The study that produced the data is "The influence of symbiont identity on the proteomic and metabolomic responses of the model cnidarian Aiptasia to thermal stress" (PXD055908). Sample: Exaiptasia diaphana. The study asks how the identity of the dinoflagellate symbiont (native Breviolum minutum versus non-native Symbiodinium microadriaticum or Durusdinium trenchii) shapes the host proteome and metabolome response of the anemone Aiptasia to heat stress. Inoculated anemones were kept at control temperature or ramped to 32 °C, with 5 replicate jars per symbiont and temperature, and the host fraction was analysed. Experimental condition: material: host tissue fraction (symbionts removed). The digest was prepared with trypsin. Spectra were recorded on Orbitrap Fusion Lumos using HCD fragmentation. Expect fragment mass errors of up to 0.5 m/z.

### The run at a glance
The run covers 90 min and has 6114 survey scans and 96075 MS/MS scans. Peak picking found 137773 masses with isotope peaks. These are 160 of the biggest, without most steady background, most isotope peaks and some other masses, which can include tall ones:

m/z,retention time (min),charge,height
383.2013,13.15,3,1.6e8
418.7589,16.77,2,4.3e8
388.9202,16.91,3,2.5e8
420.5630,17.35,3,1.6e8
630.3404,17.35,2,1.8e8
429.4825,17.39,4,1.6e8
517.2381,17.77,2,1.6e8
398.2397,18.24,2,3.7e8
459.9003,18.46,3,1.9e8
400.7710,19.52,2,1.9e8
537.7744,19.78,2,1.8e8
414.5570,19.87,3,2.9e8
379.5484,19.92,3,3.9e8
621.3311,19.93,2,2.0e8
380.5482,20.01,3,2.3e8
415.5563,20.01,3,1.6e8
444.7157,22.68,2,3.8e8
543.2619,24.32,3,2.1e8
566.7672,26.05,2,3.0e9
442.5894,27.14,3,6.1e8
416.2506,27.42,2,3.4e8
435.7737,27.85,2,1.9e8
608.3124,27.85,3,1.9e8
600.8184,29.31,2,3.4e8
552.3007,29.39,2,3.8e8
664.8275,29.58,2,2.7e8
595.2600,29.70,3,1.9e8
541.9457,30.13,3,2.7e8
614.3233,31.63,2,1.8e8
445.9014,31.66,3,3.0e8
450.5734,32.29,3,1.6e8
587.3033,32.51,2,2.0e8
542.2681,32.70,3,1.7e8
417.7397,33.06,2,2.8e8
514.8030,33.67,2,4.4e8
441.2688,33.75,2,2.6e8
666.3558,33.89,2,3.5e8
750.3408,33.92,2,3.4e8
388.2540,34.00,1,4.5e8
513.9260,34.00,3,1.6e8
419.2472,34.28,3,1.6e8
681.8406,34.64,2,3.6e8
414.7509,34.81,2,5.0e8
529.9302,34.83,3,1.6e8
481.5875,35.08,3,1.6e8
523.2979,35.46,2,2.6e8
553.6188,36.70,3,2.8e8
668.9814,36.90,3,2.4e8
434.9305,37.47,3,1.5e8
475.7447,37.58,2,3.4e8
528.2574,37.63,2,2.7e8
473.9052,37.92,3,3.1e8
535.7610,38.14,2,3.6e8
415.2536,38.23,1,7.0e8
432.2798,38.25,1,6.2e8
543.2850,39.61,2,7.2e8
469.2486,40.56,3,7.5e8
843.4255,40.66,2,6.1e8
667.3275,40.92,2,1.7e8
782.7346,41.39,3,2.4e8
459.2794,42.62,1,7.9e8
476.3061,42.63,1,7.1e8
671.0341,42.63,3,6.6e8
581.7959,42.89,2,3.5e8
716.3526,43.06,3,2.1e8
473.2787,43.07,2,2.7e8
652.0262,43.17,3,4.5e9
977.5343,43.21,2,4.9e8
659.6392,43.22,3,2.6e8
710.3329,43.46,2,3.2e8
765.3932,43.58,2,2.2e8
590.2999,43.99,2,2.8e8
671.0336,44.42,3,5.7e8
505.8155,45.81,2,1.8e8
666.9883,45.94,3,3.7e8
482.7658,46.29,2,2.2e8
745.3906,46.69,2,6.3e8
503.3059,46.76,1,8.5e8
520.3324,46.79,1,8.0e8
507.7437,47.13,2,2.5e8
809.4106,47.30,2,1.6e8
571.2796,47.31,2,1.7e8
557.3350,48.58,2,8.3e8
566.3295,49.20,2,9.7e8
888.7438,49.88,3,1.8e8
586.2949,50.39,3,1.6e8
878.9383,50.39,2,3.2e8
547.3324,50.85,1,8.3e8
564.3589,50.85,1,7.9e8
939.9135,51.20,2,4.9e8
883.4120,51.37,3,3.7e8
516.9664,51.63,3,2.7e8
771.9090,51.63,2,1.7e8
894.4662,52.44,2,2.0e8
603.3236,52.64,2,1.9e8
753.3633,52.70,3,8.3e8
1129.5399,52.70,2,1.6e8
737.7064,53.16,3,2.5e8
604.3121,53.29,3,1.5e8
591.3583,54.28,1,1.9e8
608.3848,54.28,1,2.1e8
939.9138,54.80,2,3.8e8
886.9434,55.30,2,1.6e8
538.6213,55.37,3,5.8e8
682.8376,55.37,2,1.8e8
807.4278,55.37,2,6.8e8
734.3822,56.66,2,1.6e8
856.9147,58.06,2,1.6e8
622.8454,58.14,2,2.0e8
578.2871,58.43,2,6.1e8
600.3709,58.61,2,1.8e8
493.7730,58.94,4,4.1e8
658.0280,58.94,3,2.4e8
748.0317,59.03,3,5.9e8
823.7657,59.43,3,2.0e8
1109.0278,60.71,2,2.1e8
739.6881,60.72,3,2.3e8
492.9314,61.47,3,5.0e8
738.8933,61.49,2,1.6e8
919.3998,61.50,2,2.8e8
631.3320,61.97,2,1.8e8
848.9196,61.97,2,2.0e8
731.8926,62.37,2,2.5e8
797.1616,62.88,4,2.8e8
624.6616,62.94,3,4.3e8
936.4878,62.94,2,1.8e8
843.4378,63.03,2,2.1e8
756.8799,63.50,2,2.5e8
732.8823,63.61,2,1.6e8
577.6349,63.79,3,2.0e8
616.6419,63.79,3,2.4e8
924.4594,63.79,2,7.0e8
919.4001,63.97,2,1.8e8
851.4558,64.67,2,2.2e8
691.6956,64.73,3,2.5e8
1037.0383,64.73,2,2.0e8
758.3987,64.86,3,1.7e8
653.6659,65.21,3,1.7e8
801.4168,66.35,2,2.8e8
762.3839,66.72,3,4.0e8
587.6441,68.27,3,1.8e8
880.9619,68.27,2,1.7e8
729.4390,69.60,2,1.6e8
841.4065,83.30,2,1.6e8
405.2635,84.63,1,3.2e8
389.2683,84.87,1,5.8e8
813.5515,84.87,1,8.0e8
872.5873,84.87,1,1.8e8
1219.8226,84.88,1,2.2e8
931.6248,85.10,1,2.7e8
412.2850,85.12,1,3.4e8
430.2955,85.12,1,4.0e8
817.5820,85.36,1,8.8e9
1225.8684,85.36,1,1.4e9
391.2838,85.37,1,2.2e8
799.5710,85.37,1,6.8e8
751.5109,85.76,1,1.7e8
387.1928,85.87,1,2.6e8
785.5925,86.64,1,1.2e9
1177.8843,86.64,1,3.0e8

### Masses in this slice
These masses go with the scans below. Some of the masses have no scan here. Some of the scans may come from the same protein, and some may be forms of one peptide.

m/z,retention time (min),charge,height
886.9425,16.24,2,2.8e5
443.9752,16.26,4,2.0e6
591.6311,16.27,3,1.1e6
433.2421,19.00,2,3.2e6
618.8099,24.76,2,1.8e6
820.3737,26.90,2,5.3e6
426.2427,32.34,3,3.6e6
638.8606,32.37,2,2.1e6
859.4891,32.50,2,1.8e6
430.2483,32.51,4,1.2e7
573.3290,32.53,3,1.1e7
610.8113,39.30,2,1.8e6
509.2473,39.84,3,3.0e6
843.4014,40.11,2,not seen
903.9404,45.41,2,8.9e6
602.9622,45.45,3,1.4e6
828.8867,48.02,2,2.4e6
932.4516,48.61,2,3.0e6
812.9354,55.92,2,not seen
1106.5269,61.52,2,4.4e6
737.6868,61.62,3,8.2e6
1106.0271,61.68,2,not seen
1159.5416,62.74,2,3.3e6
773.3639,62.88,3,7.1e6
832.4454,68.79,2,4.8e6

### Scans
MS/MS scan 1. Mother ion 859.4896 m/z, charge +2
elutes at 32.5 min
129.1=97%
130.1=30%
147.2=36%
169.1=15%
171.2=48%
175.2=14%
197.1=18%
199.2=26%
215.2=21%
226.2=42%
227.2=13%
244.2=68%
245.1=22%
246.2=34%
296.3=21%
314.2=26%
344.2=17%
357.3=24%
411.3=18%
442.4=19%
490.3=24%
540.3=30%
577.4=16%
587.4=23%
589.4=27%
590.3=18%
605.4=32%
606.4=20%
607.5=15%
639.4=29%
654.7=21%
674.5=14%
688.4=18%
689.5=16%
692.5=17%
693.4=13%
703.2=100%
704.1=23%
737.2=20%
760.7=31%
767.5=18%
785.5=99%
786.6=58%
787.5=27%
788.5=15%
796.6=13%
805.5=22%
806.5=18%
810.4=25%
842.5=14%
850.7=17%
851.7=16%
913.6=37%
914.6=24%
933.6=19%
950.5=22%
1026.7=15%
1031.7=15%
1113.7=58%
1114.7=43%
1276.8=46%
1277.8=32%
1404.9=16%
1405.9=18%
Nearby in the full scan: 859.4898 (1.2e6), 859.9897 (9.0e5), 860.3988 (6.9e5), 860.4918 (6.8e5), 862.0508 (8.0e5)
Fragment ions: 147.2 y(1), 246.2 y(2), 490.3 y(4), 589.4 y(5), 688.4 y(6), 785.5 y(7), 913.6 y(8), 1026.7 y(9), 1113.7 y(10), 1276.8 y(11), 1404.9 y(12), 703.2 y(12) 2+, 760.7 y(13) 2+, 199.2 b(2), 314.2 b(3), 442.4 b(4), 605.4 b(5), 692.5 b(6), 805.5 b(7), 933.6 b(8), 737.2 b(13) 2+, 129.1 y(1)-H2O, 357.3 y(3)-H2O, 767.5 y(7)-H2O, 296.3 b(3)-H2O, 587.4 b(5)-H2O, 674.5 b(6)-H2O, 171.2 a(2), 577.4 a(5), 850.7 precursor-H2O 2+, 786.6 y(7) isotope, 914.6 y(8) isotope, 1114.7 y(10) isotope, 1277.8 y(11) isotope
Peptide call: VVDKYSLKPVVDEVK
Probability: 99%
Lower-ranked matches: none close
Protein: Phosphoglycerate kinase (A0A913XBW2)

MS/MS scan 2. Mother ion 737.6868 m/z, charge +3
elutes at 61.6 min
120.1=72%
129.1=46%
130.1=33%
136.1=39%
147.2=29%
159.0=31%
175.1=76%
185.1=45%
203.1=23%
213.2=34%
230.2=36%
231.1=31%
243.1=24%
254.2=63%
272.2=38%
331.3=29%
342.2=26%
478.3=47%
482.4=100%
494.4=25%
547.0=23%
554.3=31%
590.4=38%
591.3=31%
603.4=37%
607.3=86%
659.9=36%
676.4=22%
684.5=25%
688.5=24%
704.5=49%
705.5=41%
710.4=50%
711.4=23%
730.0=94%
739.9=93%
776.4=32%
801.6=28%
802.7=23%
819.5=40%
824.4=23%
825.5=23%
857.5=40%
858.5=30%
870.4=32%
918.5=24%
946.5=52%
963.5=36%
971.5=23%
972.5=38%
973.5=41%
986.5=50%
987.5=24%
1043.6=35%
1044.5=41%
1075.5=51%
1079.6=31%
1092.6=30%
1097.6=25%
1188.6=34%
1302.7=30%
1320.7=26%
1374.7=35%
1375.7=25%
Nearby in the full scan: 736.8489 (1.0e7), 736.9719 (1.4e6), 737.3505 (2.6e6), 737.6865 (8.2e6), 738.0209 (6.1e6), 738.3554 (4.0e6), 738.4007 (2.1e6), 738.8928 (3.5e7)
Fragment ions: 147.2 y(1), 331.3 y(3), 494.4 y(4), 710.4 y(6), 857.5 y(7), 986.5 y(8), 1374.7 y(11), 1097.6 b(9), 129.1 y(1)-H2O, 213.2 b(2)-H2O, 342.2 b(3)-H2O, 203.1 a(2), 120.1 immonium F, 136.1 immonium Y, 711.4 y(6) isotope, 987.5 y(8) isotope, 1375.7 y(11) isotope
Peptide call: ETEFTKTPYQEFTDYLAK
Probability: 99%
Lower-ranked matches: none close
Protein: Small ribosomal subunit protein uS5 (A0A913X5W6)

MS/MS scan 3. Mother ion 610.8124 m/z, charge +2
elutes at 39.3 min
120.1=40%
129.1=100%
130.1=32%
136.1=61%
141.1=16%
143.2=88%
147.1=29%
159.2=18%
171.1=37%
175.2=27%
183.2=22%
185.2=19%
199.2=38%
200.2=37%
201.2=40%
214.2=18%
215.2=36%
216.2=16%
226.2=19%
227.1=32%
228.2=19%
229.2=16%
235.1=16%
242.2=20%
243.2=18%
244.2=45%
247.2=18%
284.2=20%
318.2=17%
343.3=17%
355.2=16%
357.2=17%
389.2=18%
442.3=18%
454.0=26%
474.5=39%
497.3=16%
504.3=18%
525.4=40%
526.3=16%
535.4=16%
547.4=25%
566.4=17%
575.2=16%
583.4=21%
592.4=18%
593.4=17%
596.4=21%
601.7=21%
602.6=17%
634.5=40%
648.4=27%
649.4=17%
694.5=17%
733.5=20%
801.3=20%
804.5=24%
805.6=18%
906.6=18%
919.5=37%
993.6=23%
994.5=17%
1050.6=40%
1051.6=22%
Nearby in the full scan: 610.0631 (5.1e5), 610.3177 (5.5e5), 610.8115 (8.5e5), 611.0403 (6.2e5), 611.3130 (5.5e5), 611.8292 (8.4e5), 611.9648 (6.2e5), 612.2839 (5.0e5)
Fragment ions: 147.1 y(1), 535.4 y(5), 634.5 y(6), 733.5 y(7), 804.5 y(8), 919.5 y(9), 1050.6 y(10), 171.1 b(2), 129.1 y(1)-H2O, 284.2 b(3)-H2O, 143.2 a(2), 318.2 y(3)-NH3 or y(6) 2+, 389.2 a(4) or y(4)-NH3, 1051.6 y(10) isotope
Peptide call: AVMDAVVEATSK
Probability: 99%
Lower-ranked matches: none close
Protein: Phosphoglycerate kinase (A0A913XBW2)

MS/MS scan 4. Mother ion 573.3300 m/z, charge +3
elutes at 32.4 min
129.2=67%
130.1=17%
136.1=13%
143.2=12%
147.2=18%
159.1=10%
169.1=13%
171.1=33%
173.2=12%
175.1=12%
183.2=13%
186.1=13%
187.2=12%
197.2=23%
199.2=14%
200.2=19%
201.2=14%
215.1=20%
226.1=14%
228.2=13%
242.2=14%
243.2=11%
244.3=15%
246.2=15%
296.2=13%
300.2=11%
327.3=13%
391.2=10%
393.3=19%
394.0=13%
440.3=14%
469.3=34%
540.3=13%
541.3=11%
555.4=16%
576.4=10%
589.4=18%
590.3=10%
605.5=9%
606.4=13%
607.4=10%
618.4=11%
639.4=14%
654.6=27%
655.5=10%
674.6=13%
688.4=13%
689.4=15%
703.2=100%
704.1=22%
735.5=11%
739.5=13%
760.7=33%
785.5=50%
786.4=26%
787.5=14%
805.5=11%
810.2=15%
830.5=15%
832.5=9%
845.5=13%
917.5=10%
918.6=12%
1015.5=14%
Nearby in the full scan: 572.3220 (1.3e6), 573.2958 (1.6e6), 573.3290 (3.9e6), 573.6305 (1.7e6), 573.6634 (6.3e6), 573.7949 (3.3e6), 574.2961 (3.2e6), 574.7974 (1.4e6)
The same neutral mass as scan 1, in a different charge state and at about the same time. The peaks in common include scan 1's b(7), y(1), y(2), y(5), y(6), y(7), y(12) 2+ and y(13) 2+.
Fragment ions: 147.2 y(1), 246.2 y(2), 589.4 y(5), 688.4 y(6), 785.5 y(7), 393.3 y(7) 2+, 703.2 y(12) 2+, 469.3 y(12) 3+, 760.7 y(13) 2+, 810.2 y(14) 2+, 199.2 b(2), 805.5 b(7), 129.2 y(1)-H2O, 228.2 y(2)-H2O, 296.2 b(3)-H2O, 171.1 a(2), 136.1 immonium Y
Peptide call: VVDKYSLKPVVDEVK
Probability: 99%
Lower-ranked matches: none close
Protein: Phosphoglycerate kinase (A0A913XBW2)

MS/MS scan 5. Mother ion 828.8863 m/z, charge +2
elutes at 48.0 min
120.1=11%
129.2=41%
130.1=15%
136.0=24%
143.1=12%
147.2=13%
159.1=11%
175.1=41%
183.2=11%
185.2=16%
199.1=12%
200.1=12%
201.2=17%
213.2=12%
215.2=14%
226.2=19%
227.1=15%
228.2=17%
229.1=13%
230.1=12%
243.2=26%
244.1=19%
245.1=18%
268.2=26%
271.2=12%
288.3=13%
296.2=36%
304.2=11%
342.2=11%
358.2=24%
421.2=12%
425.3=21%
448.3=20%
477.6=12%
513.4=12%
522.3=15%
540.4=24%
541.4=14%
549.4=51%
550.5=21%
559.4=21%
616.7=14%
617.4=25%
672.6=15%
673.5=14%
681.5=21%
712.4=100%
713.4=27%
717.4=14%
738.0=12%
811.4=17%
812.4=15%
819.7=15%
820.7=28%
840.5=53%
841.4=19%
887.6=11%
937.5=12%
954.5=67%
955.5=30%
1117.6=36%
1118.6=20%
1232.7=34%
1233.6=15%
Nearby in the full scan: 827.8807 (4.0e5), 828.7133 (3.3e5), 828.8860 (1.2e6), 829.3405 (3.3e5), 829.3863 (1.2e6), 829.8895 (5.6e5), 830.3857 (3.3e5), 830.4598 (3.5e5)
Fragment ions: 175.1 y(1), 288.3 y(2), 448.3 y(3), 549.4 y(4), 712.4 y(5), 840.5 y(6), 954.5 y(7), 1117.6 y(8), 559.4 y(8) 2+, 1232.7 y(9), 681.5 y(10) 2+, 738.0 y(11) 2+, 183.2 b(2), 296.2 b(3), 425.3 b(4), 540.4 b(5), 271.2 y(2)-NH3, 937.5 y(7)-NH3, 522.3 b(5)-H2O, 268.2 a(3), 136.0 immonium Y, 550.5 y(4) isotope, 713.4 y(5) isotope, 841.4 y(6) isotope, 955.5 y(7) isotope, 1118.6 y(8) isotope, 1233.6 y(9) isotope
Peptide call: (pyro)-QAIEDYNKYTC(cam)IR
Probability: 99%
Lower-ranked matches: none close
Protein: Metalloendopeptidase (A0A913XVT5)

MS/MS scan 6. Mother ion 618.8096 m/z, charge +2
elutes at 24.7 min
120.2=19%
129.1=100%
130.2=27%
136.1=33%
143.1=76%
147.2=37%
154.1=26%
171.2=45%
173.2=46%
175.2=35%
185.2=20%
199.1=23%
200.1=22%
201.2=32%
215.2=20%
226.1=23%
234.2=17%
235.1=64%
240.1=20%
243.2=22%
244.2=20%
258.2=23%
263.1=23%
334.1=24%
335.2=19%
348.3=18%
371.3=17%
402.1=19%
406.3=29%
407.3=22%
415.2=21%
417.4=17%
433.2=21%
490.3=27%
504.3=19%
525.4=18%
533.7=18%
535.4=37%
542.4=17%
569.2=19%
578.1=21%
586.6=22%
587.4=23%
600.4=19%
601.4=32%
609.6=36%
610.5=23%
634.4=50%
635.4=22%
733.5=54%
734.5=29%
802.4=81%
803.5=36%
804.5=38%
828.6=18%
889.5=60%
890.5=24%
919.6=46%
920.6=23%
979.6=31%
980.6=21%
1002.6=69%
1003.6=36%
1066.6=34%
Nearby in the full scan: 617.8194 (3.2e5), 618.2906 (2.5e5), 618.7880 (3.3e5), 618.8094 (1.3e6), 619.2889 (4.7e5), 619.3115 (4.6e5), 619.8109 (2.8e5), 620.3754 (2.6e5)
Compared with scan 3, the neutral mass is about 15.99 Da heavier. Recurring here: scan 3's b(2), y(1), y(5), y(6), y(7), y(8) and y(9). Shifted by that mass: scan 3's y(10) to 1066.6.
Fragment ions: 147.2 y(1), 234.2 y(2), 406.3 y(4), 535.4 y(5), 634.4 y(6), 733.5 y(7), 804.5 y(8), 919.6 y(9), 1066.6 y(10), 171.2 b(2), 433.2 b(4), 504.3 b(5), 129.1 y(1)-H2O, 415.2 b(4)-H2O, 143.1 a(2), 609.6 precursor-H2O 2+, 635.4 y(6) isotope, 734.5 y(7) isotope, 920.6 y(9) isotope
Peptide call: AVM(ox)DAVVEATSK
Probability: 99%
Lower-ranked matches: none close
Protein: Phosphoglycerate kinase (A0A913XBW2)

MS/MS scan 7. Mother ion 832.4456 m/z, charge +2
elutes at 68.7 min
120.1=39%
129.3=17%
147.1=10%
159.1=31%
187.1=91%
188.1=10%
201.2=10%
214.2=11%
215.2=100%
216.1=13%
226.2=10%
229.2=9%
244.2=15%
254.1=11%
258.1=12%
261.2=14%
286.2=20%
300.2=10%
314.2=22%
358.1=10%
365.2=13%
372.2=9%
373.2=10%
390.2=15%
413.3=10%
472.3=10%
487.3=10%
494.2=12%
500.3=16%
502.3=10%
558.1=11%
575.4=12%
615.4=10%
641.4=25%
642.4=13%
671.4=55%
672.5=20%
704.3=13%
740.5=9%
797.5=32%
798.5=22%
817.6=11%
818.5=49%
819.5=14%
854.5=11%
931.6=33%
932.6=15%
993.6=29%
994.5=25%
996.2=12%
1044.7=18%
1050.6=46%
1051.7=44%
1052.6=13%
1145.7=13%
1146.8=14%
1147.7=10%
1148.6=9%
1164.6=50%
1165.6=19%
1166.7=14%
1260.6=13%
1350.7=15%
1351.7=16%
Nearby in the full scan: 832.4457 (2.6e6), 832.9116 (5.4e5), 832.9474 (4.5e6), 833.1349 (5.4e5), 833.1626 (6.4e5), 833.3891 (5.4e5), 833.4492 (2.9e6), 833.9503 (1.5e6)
Fragment ions: 147.1 y(1), 365.2 y(3), 494.2 y(4), 641.4 y(5), 740.5 y(6), 797.5 y(7), 993.6 y(9), 1050.6 y(10), 1164.6 y(11), 1350.7 y(12), 215.2 b(2), 314.2 b(3), 500.3 b(4), 671.4 b(6), 201.2 y(2)-NH3, 187.1 a(2), 286.2 a(3), 472.3 a(4), 120.1 immonium F, 159.1 immonium W, 642.4 y(5) isotope, 672.5 b(6) isotope, 798.5 y(7) isotope, 1165.6 y(11) isotope
Peptide call: TIVWNGPVGVFEFAK
Probability: 99%
Lower-ranked matches: none close
Protein: Phosphoglycerate kinase (A0A913XBW2)

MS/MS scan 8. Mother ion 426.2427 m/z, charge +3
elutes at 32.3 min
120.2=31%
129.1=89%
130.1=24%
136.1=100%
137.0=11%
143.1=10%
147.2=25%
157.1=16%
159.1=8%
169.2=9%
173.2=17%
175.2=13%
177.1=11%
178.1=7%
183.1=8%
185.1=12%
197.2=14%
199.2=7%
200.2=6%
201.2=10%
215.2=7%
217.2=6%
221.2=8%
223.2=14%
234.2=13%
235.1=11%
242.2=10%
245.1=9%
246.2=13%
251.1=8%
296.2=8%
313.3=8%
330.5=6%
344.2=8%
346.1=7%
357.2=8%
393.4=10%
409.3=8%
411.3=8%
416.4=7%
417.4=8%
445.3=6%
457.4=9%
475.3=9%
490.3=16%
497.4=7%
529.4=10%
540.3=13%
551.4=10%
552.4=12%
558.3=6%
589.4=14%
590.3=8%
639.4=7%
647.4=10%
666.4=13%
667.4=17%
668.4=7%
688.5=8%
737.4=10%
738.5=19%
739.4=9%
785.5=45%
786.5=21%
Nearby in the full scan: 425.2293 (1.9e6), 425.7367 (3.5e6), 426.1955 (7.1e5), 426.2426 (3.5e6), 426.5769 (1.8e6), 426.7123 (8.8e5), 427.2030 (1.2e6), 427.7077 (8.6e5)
Against scan 1, this peptide measures about 441.26 Da lighter. Shared peaks include that scan's y(1), y(2), y(4) and y(7). Moved by the same mass: scan 1's b(6) to 251.1 (b(2) here).
Fragment ions: 147.2 y(1), 246.2 y(2), 490.3 y(4), 785.5 y(7), 393.4 y(7) 2+, 457.4 y(8) 2+, 251.1 b(2), 129.1 y(1)-H2O, 346.1 b(3)-H2O, 475.3 b(4)-NH3, 223.2 a(2), 589.4 y(5) or b(5), 136.1 immonium Y, 786.5 y(7) isotope
Peptide call: YSLKPVVDEVK
Probability: 99%
Lower-ranked matches: none close
Protein: Phosphoglycerate kinase (A0A913XBW2)

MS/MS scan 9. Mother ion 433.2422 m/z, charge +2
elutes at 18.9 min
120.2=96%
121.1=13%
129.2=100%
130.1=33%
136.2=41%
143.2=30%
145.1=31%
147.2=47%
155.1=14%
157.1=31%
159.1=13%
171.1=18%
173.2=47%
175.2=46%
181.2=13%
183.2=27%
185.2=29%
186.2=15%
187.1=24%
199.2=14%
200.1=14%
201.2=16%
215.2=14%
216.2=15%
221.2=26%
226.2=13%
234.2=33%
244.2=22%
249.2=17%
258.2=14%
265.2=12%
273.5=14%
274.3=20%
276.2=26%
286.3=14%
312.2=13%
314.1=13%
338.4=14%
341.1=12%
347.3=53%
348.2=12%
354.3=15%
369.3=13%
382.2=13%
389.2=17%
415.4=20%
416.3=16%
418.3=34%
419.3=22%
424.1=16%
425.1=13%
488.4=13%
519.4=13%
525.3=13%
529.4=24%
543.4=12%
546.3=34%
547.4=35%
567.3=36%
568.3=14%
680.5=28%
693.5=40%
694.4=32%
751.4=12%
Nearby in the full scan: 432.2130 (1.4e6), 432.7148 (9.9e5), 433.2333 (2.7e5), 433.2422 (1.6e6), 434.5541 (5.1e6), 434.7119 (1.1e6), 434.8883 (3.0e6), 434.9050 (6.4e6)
Fragment ions: 147.2 y(1), 234.2 y(2), 347.3 y(3), 418.3 y(4), 546.3 y(5), 693.5 y(6), 173.2 b(2), 519.4 b(5), 129.2 y(1)-H2O, 216.2 y(2)-H2O, 529.4 y(5)-NH3, 155.1 b(2)-H2O, 145.1 a(2), 120.2 immonium F
Peptide call: ATFQAISK
Probability: 99%
Lower-ranked matches: none close
Protein: Small ribosomal subunit protein uS5 (A0A913X5W6)

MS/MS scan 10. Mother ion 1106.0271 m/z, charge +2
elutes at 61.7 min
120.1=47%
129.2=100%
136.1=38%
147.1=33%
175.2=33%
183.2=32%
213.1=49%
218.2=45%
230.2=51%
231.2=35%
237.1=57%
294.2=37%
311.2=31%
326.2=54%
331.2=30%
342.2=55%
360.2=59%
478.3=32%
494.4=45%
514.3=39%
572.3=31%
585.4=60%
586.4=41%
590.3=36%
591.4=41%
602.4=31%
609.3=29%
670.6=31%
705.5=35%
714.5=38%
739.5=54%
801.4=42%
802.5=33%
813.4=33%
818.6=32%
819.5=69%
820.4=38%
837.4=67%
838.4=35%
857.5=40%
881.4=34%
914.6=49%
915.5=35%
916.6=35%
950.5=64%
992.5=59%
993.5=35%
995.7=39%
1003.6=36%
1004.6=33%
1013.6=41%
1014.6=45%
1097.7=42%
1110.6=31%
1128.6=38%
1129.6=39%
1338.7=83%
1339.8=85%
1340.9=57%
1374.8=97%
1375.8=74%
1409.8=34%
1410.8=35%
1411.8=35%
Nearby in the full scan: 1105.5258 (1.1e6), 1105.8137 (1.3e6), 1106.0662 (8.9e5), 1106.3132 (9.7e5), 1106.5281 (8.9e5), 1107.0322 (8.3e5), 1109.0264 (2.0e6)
Same neutral mass as scan 2, in a different charge state and at about the same time. The peaks in common include scan 2's y(1), y(3), y(4), y(7) and y(11).
Fragment ions: 147.1 y(1), 218.2 y(2), 331.2 y(3), 494.4 y(4), 609.3 y(5), 857.5 y(7), 1374.8 y(11), 360.2 b(3), 837.4 b(7), 129.2 y(1)-H2O, 213.1 b(2)-H2O, 342.2 b(3)-H2O, 590.3 b(5)-H2O, 819.5 b(7)-H2O, 916.6 b(8)-H2O, 120.1 immonium F, 136.1 immonium Y, 820.4 b(7)-H2O isotope, 838.4 b(7) isotope, 1375.8 y(11) isotope
Peptide call: ETEFTKTPYQEFTDYLAK
Probability: 99%
Lower-ranked matches: none close
Protein: Small ribosomal subunit protein uS5 (A0A913X5W6)

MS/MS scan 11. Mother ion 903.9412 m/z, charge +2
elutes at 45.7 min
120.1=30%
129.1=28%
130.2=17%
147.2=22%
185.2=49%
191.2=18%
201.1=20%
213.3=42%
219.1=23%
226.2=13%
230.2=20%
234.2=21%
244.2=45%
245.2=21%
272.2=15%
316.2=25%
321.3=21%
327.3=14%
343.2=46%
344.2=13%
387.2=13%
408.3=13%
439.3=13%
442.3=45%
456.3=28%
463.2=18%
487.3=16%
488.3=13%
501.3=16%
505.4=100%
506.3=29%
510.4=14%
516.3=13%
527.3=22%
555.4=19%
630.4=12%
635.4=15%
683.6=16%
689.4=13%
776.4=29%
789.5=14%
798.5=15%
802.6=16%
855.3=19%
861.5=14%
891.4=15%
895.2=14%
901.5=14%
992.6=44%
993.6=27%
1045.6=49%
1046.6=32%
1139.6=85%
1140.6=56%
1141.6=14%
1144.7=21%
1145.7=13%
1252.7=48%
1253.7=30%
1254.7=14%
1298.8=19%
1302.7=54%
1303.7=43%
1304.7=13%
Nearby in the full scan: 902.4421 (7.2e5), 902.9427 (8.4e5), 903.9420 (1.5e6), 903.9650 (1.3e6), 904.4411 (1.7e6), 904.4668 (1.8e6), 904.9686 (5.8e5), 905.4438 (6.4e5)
Fragment ions: 147.2 y(1), 244.2 y(2), 501.3 y(5), 630.4 y(6), 901.5 y(9), 1045.6 y(11), 1144.7 y(12), 219.1 b(2), 463.2 b(4), 129.1 y(1)-H2O, 226.2 y(2)-H2O, 201.1 b(2)-H2O, 516.3 b(5)-H2O, 191.2 a(2), 635.4 a(6), 895.2 precursor-H2O 2+, 1046.6 y(11) isotope, 1145.7 y(12) isotope
Peptide call: FAEDAEVGSATVESGIPK
Probability: 99%
Lower-ranked matches: none close
Protein: Phosphoglycerate kinase (A0A913XBW2)

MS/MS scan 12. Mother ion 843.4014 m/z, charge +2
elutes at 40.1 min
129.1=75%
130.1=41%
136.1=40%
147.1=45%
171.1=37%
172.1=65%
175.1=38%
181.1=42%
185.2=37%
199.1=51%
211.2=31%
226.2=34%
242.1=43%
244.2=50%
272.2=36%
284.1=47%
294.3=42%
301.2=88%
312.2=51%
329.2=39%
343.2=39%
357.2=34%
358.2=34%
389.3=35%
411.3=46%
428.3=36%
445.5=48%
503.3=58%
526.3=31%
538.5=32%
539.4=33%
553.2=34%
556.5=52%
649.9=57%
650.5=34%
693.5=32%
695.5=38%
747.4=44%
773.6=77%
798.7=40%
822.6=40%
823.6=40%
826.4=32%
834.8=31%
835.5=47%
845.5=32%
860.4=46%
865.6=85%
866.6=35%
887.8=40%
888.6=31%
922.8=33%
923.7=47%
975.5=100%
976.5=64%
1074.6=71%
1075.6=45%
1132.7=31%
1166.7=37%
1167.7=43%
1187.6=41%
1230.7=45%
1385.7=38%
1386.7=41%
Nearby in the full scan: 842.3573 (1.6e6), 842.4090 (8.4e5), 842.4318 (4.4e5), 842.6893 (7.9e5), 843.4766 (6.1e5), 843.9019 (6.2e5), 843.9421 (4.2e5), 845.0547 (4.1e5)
Fragment ions: 147.1 y(1), 389.3 y(4), 503.3 y(5), 747.4 y(7), 860.4 y(8), 975.5 y(9), 1074.6 y(10), 1187.6 y(11), 1385.7 y(13), 693.5 y(13) 2+, 172.1 b(2), 301.2 b(3), 826.4 b(8), 129.1 y(1)-H2O, 284.1 b(3)-NH3, 834.8 precursor-H2O 2+, 976.5 y(9) isotope, 1075.6 y(10) isotope, 1386.7 y(13) isotope
Peptide call: NGEPTLVDIEDNGNAK
Probability: 99%
Lower-ranked matches: none close
Protein: Metalloendopeptidase (A0A913XVT5)

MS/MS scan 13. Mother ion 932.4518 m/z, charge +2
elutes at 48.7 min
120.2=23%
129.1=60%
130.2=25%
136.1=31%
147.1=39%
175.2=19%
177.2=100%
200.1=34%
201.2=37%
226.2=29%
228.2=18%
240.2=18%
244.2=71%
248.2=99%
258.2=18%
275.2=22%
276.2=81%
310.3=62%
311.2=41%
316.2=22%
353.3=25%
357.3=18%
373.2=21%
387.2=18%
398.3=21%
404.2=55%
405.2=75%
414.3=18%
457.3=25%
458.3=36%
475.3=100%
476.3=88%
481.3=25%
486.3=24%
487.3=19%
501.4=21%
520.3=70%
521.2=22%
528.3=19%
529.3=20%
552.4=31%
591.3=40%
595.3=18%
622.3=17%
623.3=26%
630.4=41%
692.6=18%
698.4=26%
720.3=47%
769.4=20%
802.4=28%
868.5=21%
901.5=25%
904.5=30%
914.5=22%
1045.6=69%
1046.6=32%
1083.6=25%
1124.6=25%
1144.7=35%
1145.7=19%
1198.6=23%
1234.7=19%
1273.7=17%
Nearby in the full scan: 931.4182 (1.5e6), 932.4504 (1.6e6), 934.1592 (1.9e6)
Compared with scan 11, this peptide measures about 57.02 Da heavier. Shared peaks include that scan's y(1), y(2), y(5), y(6), y(9), y(11) and y(12). Moved by the same mass: scan 11's b(2) to 276.2, b(4) to 520.3.
Fragment ions: 147.1 y(1), 244.2 y(2), 357.3 y(3), 414.3 y(4), 501.4 y(5), 630.4 y(6), 901.5 y(9), 1045.6 y(11), 1144.7 y(12), 1273.7 y(13), 276.2 b(2), 405.2 b(3), 520.3 b(4), 591.3 b(5), 720.3 b(6), 1234.7 b(12), 129.1 y(1)-H2O, 226.2 y(2)-H2O, 258.2 b(2)-H2O, 387.2 b(3)-H2O, 177.2 a(1), 248.2 a(2), 120.2 immonium F, 521.2 b(4) isotope, 1046.6 y(11) isotope, 1145.7 y(12) isotope
Peptide call: (cam)-FAEDAEVGSATVESGIPK
Probability: 75%
Lower-ranked matches: none close
Protein: Phosphoglycerate kinase (A0A913XBW2), if the peptide is right

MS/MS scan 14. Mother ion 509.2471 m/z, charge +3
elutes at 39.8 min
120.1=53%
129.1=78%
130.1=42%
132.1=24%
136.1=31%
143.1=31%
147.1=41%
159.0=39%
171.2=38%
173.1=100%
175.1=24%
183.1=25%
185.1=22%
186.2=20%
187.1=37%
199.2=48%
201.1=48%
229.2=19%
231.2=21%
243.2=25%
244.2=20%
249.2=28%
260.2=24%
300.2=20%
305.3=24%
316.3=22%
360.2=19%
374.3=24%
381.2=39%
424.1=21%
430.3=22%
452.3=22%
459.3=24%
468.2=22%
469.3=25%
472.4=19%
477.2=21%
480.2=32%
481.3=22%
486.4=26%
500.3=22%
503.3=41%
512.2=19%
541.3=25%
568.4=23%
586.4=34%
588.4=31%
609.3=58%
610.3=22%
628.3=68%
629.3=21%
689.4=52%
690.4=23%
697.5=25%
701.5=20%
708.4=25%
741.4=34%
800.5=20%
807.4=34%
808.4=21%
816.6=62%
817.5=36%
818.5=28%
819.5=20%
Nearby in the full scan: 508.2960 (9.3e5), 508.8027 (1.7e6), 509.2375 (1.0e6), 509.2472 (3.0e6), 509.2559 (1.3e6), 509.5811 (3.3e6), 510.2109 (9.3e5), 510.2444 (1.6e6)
Fragment ions: 147.1 y(1), 260.2 y(2), 374.3 y(3), 503.3 y(4), 689.4 y(5), 459.3 y(7) 2+, 381.2 b(3), 480.2 b(4), 609.3 b(5), 305.3 b(5) 2+, 708.4 b(6), 512.2 b(8) 2+, 129.1 y(1)-H2O, 243.2 y(2)-NH3, 800.5 y(6)-H2O, 452.3 a(4), 159.0 immonium W, 610.3 b(5) isotope
Peptide call: DQHVEVEWENIK
Probability: 99%
Lower-ranked matches: none close
Protein: Metalloendopeptidase (A0A913XVT5)

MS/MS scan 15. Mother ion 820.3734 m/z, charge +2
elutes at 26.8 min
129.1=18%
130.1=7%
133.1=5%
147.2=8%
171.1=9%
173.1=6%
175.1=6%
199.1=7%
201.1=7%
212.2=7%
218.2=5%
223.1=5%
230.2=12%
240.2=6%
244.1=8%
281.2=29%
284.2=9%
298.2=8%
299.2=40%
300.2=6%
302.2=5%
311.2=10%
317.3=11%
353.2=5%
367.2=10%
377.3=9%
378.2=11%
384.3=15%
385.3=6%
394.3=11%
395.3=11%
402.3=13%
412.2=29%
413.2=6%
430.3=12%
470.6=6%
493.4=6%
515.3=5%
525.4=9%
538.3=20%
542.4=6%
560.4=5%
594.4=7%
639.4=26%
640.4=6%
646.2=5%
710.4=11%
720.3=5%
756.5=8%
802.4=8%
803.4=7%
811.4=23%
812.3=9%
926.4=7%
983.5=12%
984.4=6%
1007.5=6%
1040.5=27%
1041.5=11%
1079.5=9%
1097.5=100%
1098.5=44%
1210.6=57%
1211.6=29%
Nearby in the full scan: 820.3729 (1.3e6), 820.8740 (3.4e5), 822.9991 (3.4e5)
Fragment ions: 147.2 y(1), 218.2 y(2), 378.2 y(3), 538.3 y(4), 710.4 y(6), 926.4 y(8), 983.5 y(9), 1040.5 y(10), 1097.5 y(11), 1210.6 y(12), 756.5 y(15) 2+, 129.1 b(2), 230.2 b(3), 317.3 b(4), 430.3 b(5), 201.1 y(2)-NH3, 1079.5 y(11)-H2O, 212.2 b(3)-H2O, 299.2 b(4)-H2O, 412.2 b(5)-H2O, 525.4 b(6)-H2O, 402.3 a(5), 515.3 a(6), 639.4 y(5) or b(8)-H2O, 413.2 b(5)-H2O isotope, 984.4 y(9) isotope, 1041.5 y(10) isotope, 1098.5 y(11) isotope, 1211.6 y(12) isotope
Peptide call: GATSIIGGGDTATC(cam)C(cam)AK
Probability: 99%
Lower-ranked matches: none close
Protein: Phosphoglycerate kinase (A0A913XBW2)

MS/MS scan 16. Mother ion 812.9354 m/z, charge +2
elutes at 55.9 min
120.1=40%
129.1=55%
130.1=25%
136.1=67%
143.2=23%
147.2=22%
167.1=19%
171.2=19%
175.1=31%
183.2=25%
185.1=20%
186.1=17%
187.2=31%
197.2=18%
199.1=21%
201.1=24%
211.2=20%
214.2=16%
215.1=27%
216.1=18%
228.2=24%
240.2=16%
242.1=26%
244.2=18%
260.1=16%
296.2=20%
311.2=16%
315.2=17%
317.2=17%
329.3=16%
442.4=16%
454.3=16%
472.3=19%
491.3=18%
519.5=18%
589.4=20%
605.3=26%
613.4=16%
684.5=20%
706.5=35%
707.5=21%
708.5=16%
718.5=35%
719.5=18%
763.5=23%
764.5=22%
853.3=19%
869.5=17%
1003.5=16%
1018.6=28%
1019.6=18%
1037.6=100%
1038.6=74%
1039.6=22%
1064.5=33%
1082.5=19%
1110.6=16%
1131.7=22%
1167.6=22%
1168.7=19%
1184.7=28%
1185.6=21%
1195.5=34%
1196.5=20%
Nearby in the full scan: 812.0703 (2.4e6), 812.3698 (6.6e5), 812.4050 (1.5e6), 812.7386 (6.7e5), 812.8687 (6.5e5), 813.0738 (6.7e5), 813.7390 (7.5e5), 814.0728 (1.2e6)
Fragment ions: none made
Peptide call: unidentified

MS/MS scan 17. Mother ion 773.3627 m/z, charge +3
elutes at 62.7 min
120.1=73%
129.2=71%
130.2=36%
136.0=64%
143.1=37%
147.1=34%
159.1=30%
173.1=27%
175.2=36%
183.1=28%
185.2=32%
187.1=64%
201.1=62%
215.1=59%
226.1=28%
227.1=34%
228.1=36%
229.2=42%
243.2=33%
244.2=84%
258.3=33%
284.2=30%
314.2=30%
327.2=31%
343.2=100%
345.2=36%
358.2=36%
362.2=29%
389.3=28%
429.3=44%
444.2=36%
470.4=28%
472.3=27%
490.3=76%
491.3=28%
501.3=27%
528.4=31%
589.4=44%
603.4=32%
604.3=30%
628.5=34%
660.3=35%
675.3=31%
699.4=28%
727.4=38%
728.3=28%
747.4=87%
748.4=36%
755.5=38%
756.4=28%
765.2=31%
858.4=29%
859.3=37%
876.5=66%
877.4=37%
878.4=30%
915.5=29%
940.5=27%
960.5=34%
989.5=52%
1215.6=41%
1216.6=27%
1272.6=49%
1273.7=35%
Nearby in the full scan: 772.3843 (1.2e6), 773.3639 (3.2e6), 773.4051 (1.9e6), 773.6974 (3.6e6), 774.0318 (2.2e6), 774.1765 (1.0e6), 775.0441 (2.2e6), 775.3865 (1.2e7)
Fragment ions: 147.1 y(1), 244.2 y(2), 358.2 y(3), 429.3 y(4), 589.4 y(5), 660.3 y(6), 747.4 y(7), 876.5 y(8), 989.5 y(9), 1215.6 y(11), 1272.6 y(12), 215.1 b(2), 343.2 b(3), 490.3 b(4), 603.4 b(5), 129.2 y(1)-H2O, 226.1 y(2)-H2O, 472.3 b(4)-H2O, 187.1 a(2), 858.4 y(16) 2+ or y(8)-H2O, 120.1 immonium F, 491.3 b(4) isotope, 748.4 y(7) isotope, 877.4 y(8) isotope, 1216.6 y(11) isotope, 1273.7 y(12) isotope
Peptide call: DVQFLPSC(cam)VGPEIESAC(cam)ANPK
Probability: 99%
Lower-ranked matches: none close
Protein: Phosphoglycerate kinase (A0A913XBW2)

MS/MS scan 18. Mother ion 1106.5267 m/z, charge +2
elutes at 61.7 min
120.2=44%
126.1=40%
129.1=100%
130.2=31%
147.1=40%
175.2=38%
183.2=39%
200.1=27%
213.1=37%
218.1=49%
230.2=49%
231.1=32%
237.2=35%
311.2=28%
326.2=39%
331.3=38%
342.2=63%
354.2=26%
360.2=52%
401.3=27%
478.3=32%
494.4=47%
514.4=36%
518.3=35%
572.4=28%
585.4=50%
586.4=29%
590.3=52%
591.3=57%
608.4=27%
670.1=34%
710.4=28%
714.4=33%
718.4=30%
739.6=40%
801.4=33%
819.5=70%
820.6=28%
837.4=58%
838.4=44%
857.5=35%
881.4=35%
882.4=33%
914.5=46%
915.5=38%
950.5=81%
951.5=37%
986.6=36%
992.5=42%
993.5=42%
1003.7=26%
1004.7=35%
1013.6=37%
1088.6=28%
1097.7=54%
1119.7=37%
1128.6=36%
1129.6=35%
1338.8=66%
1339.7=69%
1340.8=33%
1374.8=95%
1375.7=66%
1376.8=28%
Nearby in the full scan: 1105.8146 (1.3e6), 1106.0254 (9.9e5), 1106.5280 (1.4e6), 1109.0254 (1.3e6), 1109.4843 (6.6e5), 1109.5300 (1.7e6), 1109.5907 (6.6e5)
Fragment ions: 147.1 y(1), 218.1 y(2), 331.3 y(3), 494.4 y(4), 710.4 y(6), 857.5 y(7), 986.6 y(8), 1374.8 y(11), 360.2 b(3), 608.4 b(5), 837.4 b(7), 129.1 y(1)-H2O, 200.1 y(2)-H2O, 213.1 b(2)-H2O, 342.2 b(3)-H2O, 590.3 b(5)-H2O, 718.4 b(6)-H2O, 819.5 b(7)-H2O, 120.2 immonium F, 820.6 b(7)-H2O isotope, 1375.7 y(11) isotope
Peptide call: ETEFTKTPYQEFTDYLAK as its M+1 isotope
Probability: 99%
Lower-ranked matches: none close
Protein: Small ribosomal subunit protein uS5 (A0A913X5W6)

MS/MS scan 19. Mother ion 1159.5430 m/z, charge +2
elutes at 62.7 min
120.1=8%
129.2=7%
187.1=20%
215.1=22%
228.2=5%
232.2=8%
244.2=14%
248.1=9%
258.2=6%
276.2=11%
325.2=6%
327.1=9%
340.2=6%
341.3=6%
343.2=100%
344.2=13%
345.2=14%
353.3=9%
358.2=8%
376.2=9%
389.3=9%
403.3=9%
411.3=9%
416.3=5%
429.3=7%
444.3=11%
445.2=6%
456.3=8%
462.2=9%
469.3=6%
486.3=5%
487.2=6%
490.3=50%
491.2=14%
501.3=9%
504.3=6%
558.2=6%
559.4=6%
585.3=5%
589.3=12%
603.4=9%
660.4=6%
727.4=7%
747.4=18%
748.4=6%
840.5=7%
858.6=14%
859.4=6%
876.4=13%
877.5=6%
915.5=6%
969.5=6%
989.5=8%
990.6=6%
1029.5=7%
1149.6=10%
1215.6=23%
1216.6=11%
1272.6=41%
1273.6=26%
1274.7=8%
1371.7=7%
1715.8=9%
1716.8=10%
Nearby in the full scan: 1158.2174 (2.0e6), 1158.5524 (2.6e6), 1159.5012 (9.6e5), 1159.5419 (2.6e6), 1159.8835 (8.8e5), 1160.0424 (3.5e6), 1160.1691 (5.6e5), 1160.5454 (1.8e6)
Same neutral mass as scan 17, at another charge and at about the same time. The peaks in common include scan 17's y(4), y(5), y(6), y(7), y(8), y(9), y(11) and y(12).
Fragment ions: 244.2 y(2), 358.2 y(3), 429.3 y(4), 589.3 y(5), 660.4 y(6), 747.4 y(7), 876.4 y(8), 989.5 y(9), 1215.6 y(11), 1272.6 y(12), 1371.7 y(13), 1715.8 y(16), 858.6 y(16) 2+, 215.1 b(2), 343.2 b(3), 490.3 b(4), 603.4 b(5), 129.2 y(1)-H2O, 340.2 y(3)-H2O, 411.3 y(4)-H2O, 325.2 b(3)-H2O, 585.3 b(5)-H2O, 1029.5 b(9)-NH3, 187.1 a(2), 462.2 a(4), 120.1 immonium F, 491.2 b(4) isotope, 748.4 y(7) isotope, 877.5 y(8) isotope, 990.6 y(9) isotope, 1216.6 y(11) isotope, 1273.6 y(12) isotope, 1716.8 y(16) isotope
Peptide call: DVQFLPSC(cam)VGPEIESAC(cam)ANPK
Probability: 99%
Lower-ranked matches: none close
Protein: Phosphoglycerate kinase (A0A913XBW2)

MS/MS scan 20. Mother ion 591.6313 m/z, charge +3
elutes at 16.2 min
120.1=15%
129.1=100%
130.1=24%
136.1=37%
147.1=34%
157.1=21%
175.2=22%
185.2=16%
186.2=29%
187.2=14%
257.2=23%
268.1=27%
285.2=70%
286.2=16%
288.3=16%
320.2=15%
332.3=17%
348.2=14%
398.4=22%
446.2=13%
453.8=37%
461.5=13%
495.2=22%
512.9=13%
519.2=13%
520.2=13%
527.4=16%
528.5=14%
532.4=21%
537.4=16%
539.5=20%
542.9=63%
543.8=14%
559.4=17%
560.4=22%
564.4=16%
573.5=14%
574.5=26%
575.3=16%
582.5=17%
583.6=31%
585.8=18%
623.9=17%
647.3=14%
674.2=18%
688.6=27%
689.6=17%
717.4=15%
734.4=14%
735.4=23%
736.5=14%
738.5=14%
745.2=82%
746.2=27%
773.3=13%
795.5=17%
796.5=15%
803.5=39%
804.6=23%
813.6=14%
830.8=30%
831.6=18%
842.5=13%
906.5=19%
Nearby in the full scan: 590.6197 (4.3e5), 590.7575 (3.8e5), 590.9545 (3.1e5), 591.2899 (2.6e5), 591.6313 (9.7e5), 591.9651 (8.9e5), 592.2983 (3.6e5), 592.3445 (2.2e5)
Fragment ions: 147.1 y(1), 332.3 y(3), 532.4 y(5), 647.3 y(6), 803.5 y(8), 559.4 y(11) 2+, 623.9 y(12) 2+, 688.6 y(13) 2+, 745.2 y(14) 2+, 813.6 y(15) 2+, 542.9 y(15) 3+, 285.2 b(2), 398.4 b(3), 527.4 b(4), 842.5 b(7), 129.1 y(1)-H2O, 257.2 a(2) or y(2)-H2O, 585.8 precursor-H2O 3+, 120.1 immonium F, 804.6 y(8) isotope
Peptide call: FHIEEEGKGVDAEGKK
Probability: 99%
Lower-ranked matches: none close
Protein: Phosphoglycerate kinase (A0A913XBW2)

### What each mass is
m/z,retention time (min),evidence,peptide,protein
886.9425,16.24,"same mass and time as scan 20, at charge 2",FHIEEEGKGVDAEGKK,Phosphoglycerate kinase (A0A913XBW2)
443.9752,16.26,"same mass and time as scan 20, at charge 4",FHIEEEGKGVDAEGKK,Phosphoglycerate kinase (A0A913XBW2)
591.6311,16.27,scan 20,FHIEEEGKGVDAEGKK,Phosphoglycerate kinase (A0A913XBW2)
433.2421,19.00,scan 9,ATFQAISK,Small ribosomal subunit protein uS5 (A0A913X5W6)
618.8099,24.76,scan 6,AVM(ox)DAVVEATSK,Phosphoglycerate kinase (A0A913XBW2)
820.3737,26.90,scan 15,GATSIIGGGDTATC(cam)C(cam)AK,Phosphoglycerate kinase (A0A913XBW2)
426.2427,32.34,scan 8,YSLKPVVDEVK,Phosphoglycerate kinase (A0A913XBW2)
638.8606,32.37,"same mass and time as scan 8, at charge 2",YSLKPVVDEVK,Phosphoglycerate kinase (A0A913XBW2)
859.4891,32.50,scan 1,VVDKYSLKPVVDEVK,Phosphoglycerate kinase (A0A913XBW2)
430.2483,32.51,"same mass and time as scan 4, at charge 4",VVDKYSLKPVVDEVK,Phosphoglycerate kinase (A0A913XBW2)
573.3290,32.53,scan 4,VVDKYSLKPVVDEVK,Phosphoglycerate kinase (A0A913XBW2)
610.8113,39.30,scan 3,AVMDAVVEATSK,Phosphoglycerate kinase (A0A913XBW2)
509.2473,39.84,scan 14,DQHVEVEWENIK,Metalloendopeptidase (A0A913XVT5)
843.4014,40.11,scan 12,NGEPTLVDIEDNGNAK,Metalloendopeptidase (A0A913XVT5)
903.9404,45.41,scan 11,FAEDAEVGSATVESGIPK,Phosphoglycerate kinase (A0A913XBW2)
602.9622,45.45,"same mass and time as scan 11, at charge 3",FAEDAEVGSATVESGIPK,Phosphoglycerate kinase (A0A913XBW2)
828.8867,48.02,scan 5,(pyro)-QAIEDYNKYTC(cam)IR,Metalloendopeptidase (A0A913XVT5)
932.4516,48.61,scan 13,(cam)-FAEDAEVGSATVESGIPK (uncertain),"Phosphoglycerate kinase (A0A913XBW2), if the peptide is right"
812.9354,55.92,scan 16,unassigned,-
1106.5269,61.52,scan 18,ETEFTKTPYQEFTDYLAK as its M+1 isotope,Small ribosomal subunit protein uS5 (A0A913X5W6)
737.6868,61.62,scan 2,ETEFTKTPYQEFTDYLAK,Small ribosomal subunit protein uS5 (A0A913X5W6)
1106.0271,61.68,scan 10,ETEFTKTPYQEFTDYLAK,Small ribosomal subunit protein uS5 (A0A913X5W6)
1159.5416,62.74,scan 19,DVQFLPSC(cam)VGPEIESAC(cam)ANPK,Phosphoglycerate kinase (A0A913XBW2)
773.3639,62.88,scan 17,DVQFLPSC(cam)VGPEIESAC(cam)ANPK,Phosphoglycerate kinase (A0A913XBW2)
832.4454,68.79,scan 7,TIVWNGPVGVFEFAK,Phosphoglycerate kinase (A0A913XBW2)

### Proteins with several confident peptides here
- Scans 1, 3, 4, 6, 7, 8, 11, 15, 17, 19 and 20: 8 peptides of Phosphoglycerate kinase (A0A913XBW2). These scans cover residues 70-84, 90-110, 122-137, 292-309, 333-347 and 354-382 of its 420 residues. Scan 13 may belong here too.
- Scans 2, 9, 10 and 18: 2 peptides of Small ribosomal subunit protein uS5 (A0A913X5W6). These scans cover residues 223-230 and 242-259 of its 273 residues.
- Scans 5, 12 and 14: 3 peptides of Metalloendopeptidase (A0A913XVT5). These scans cover residues 218-230, 296-307 and 345-360 of its 400 residues.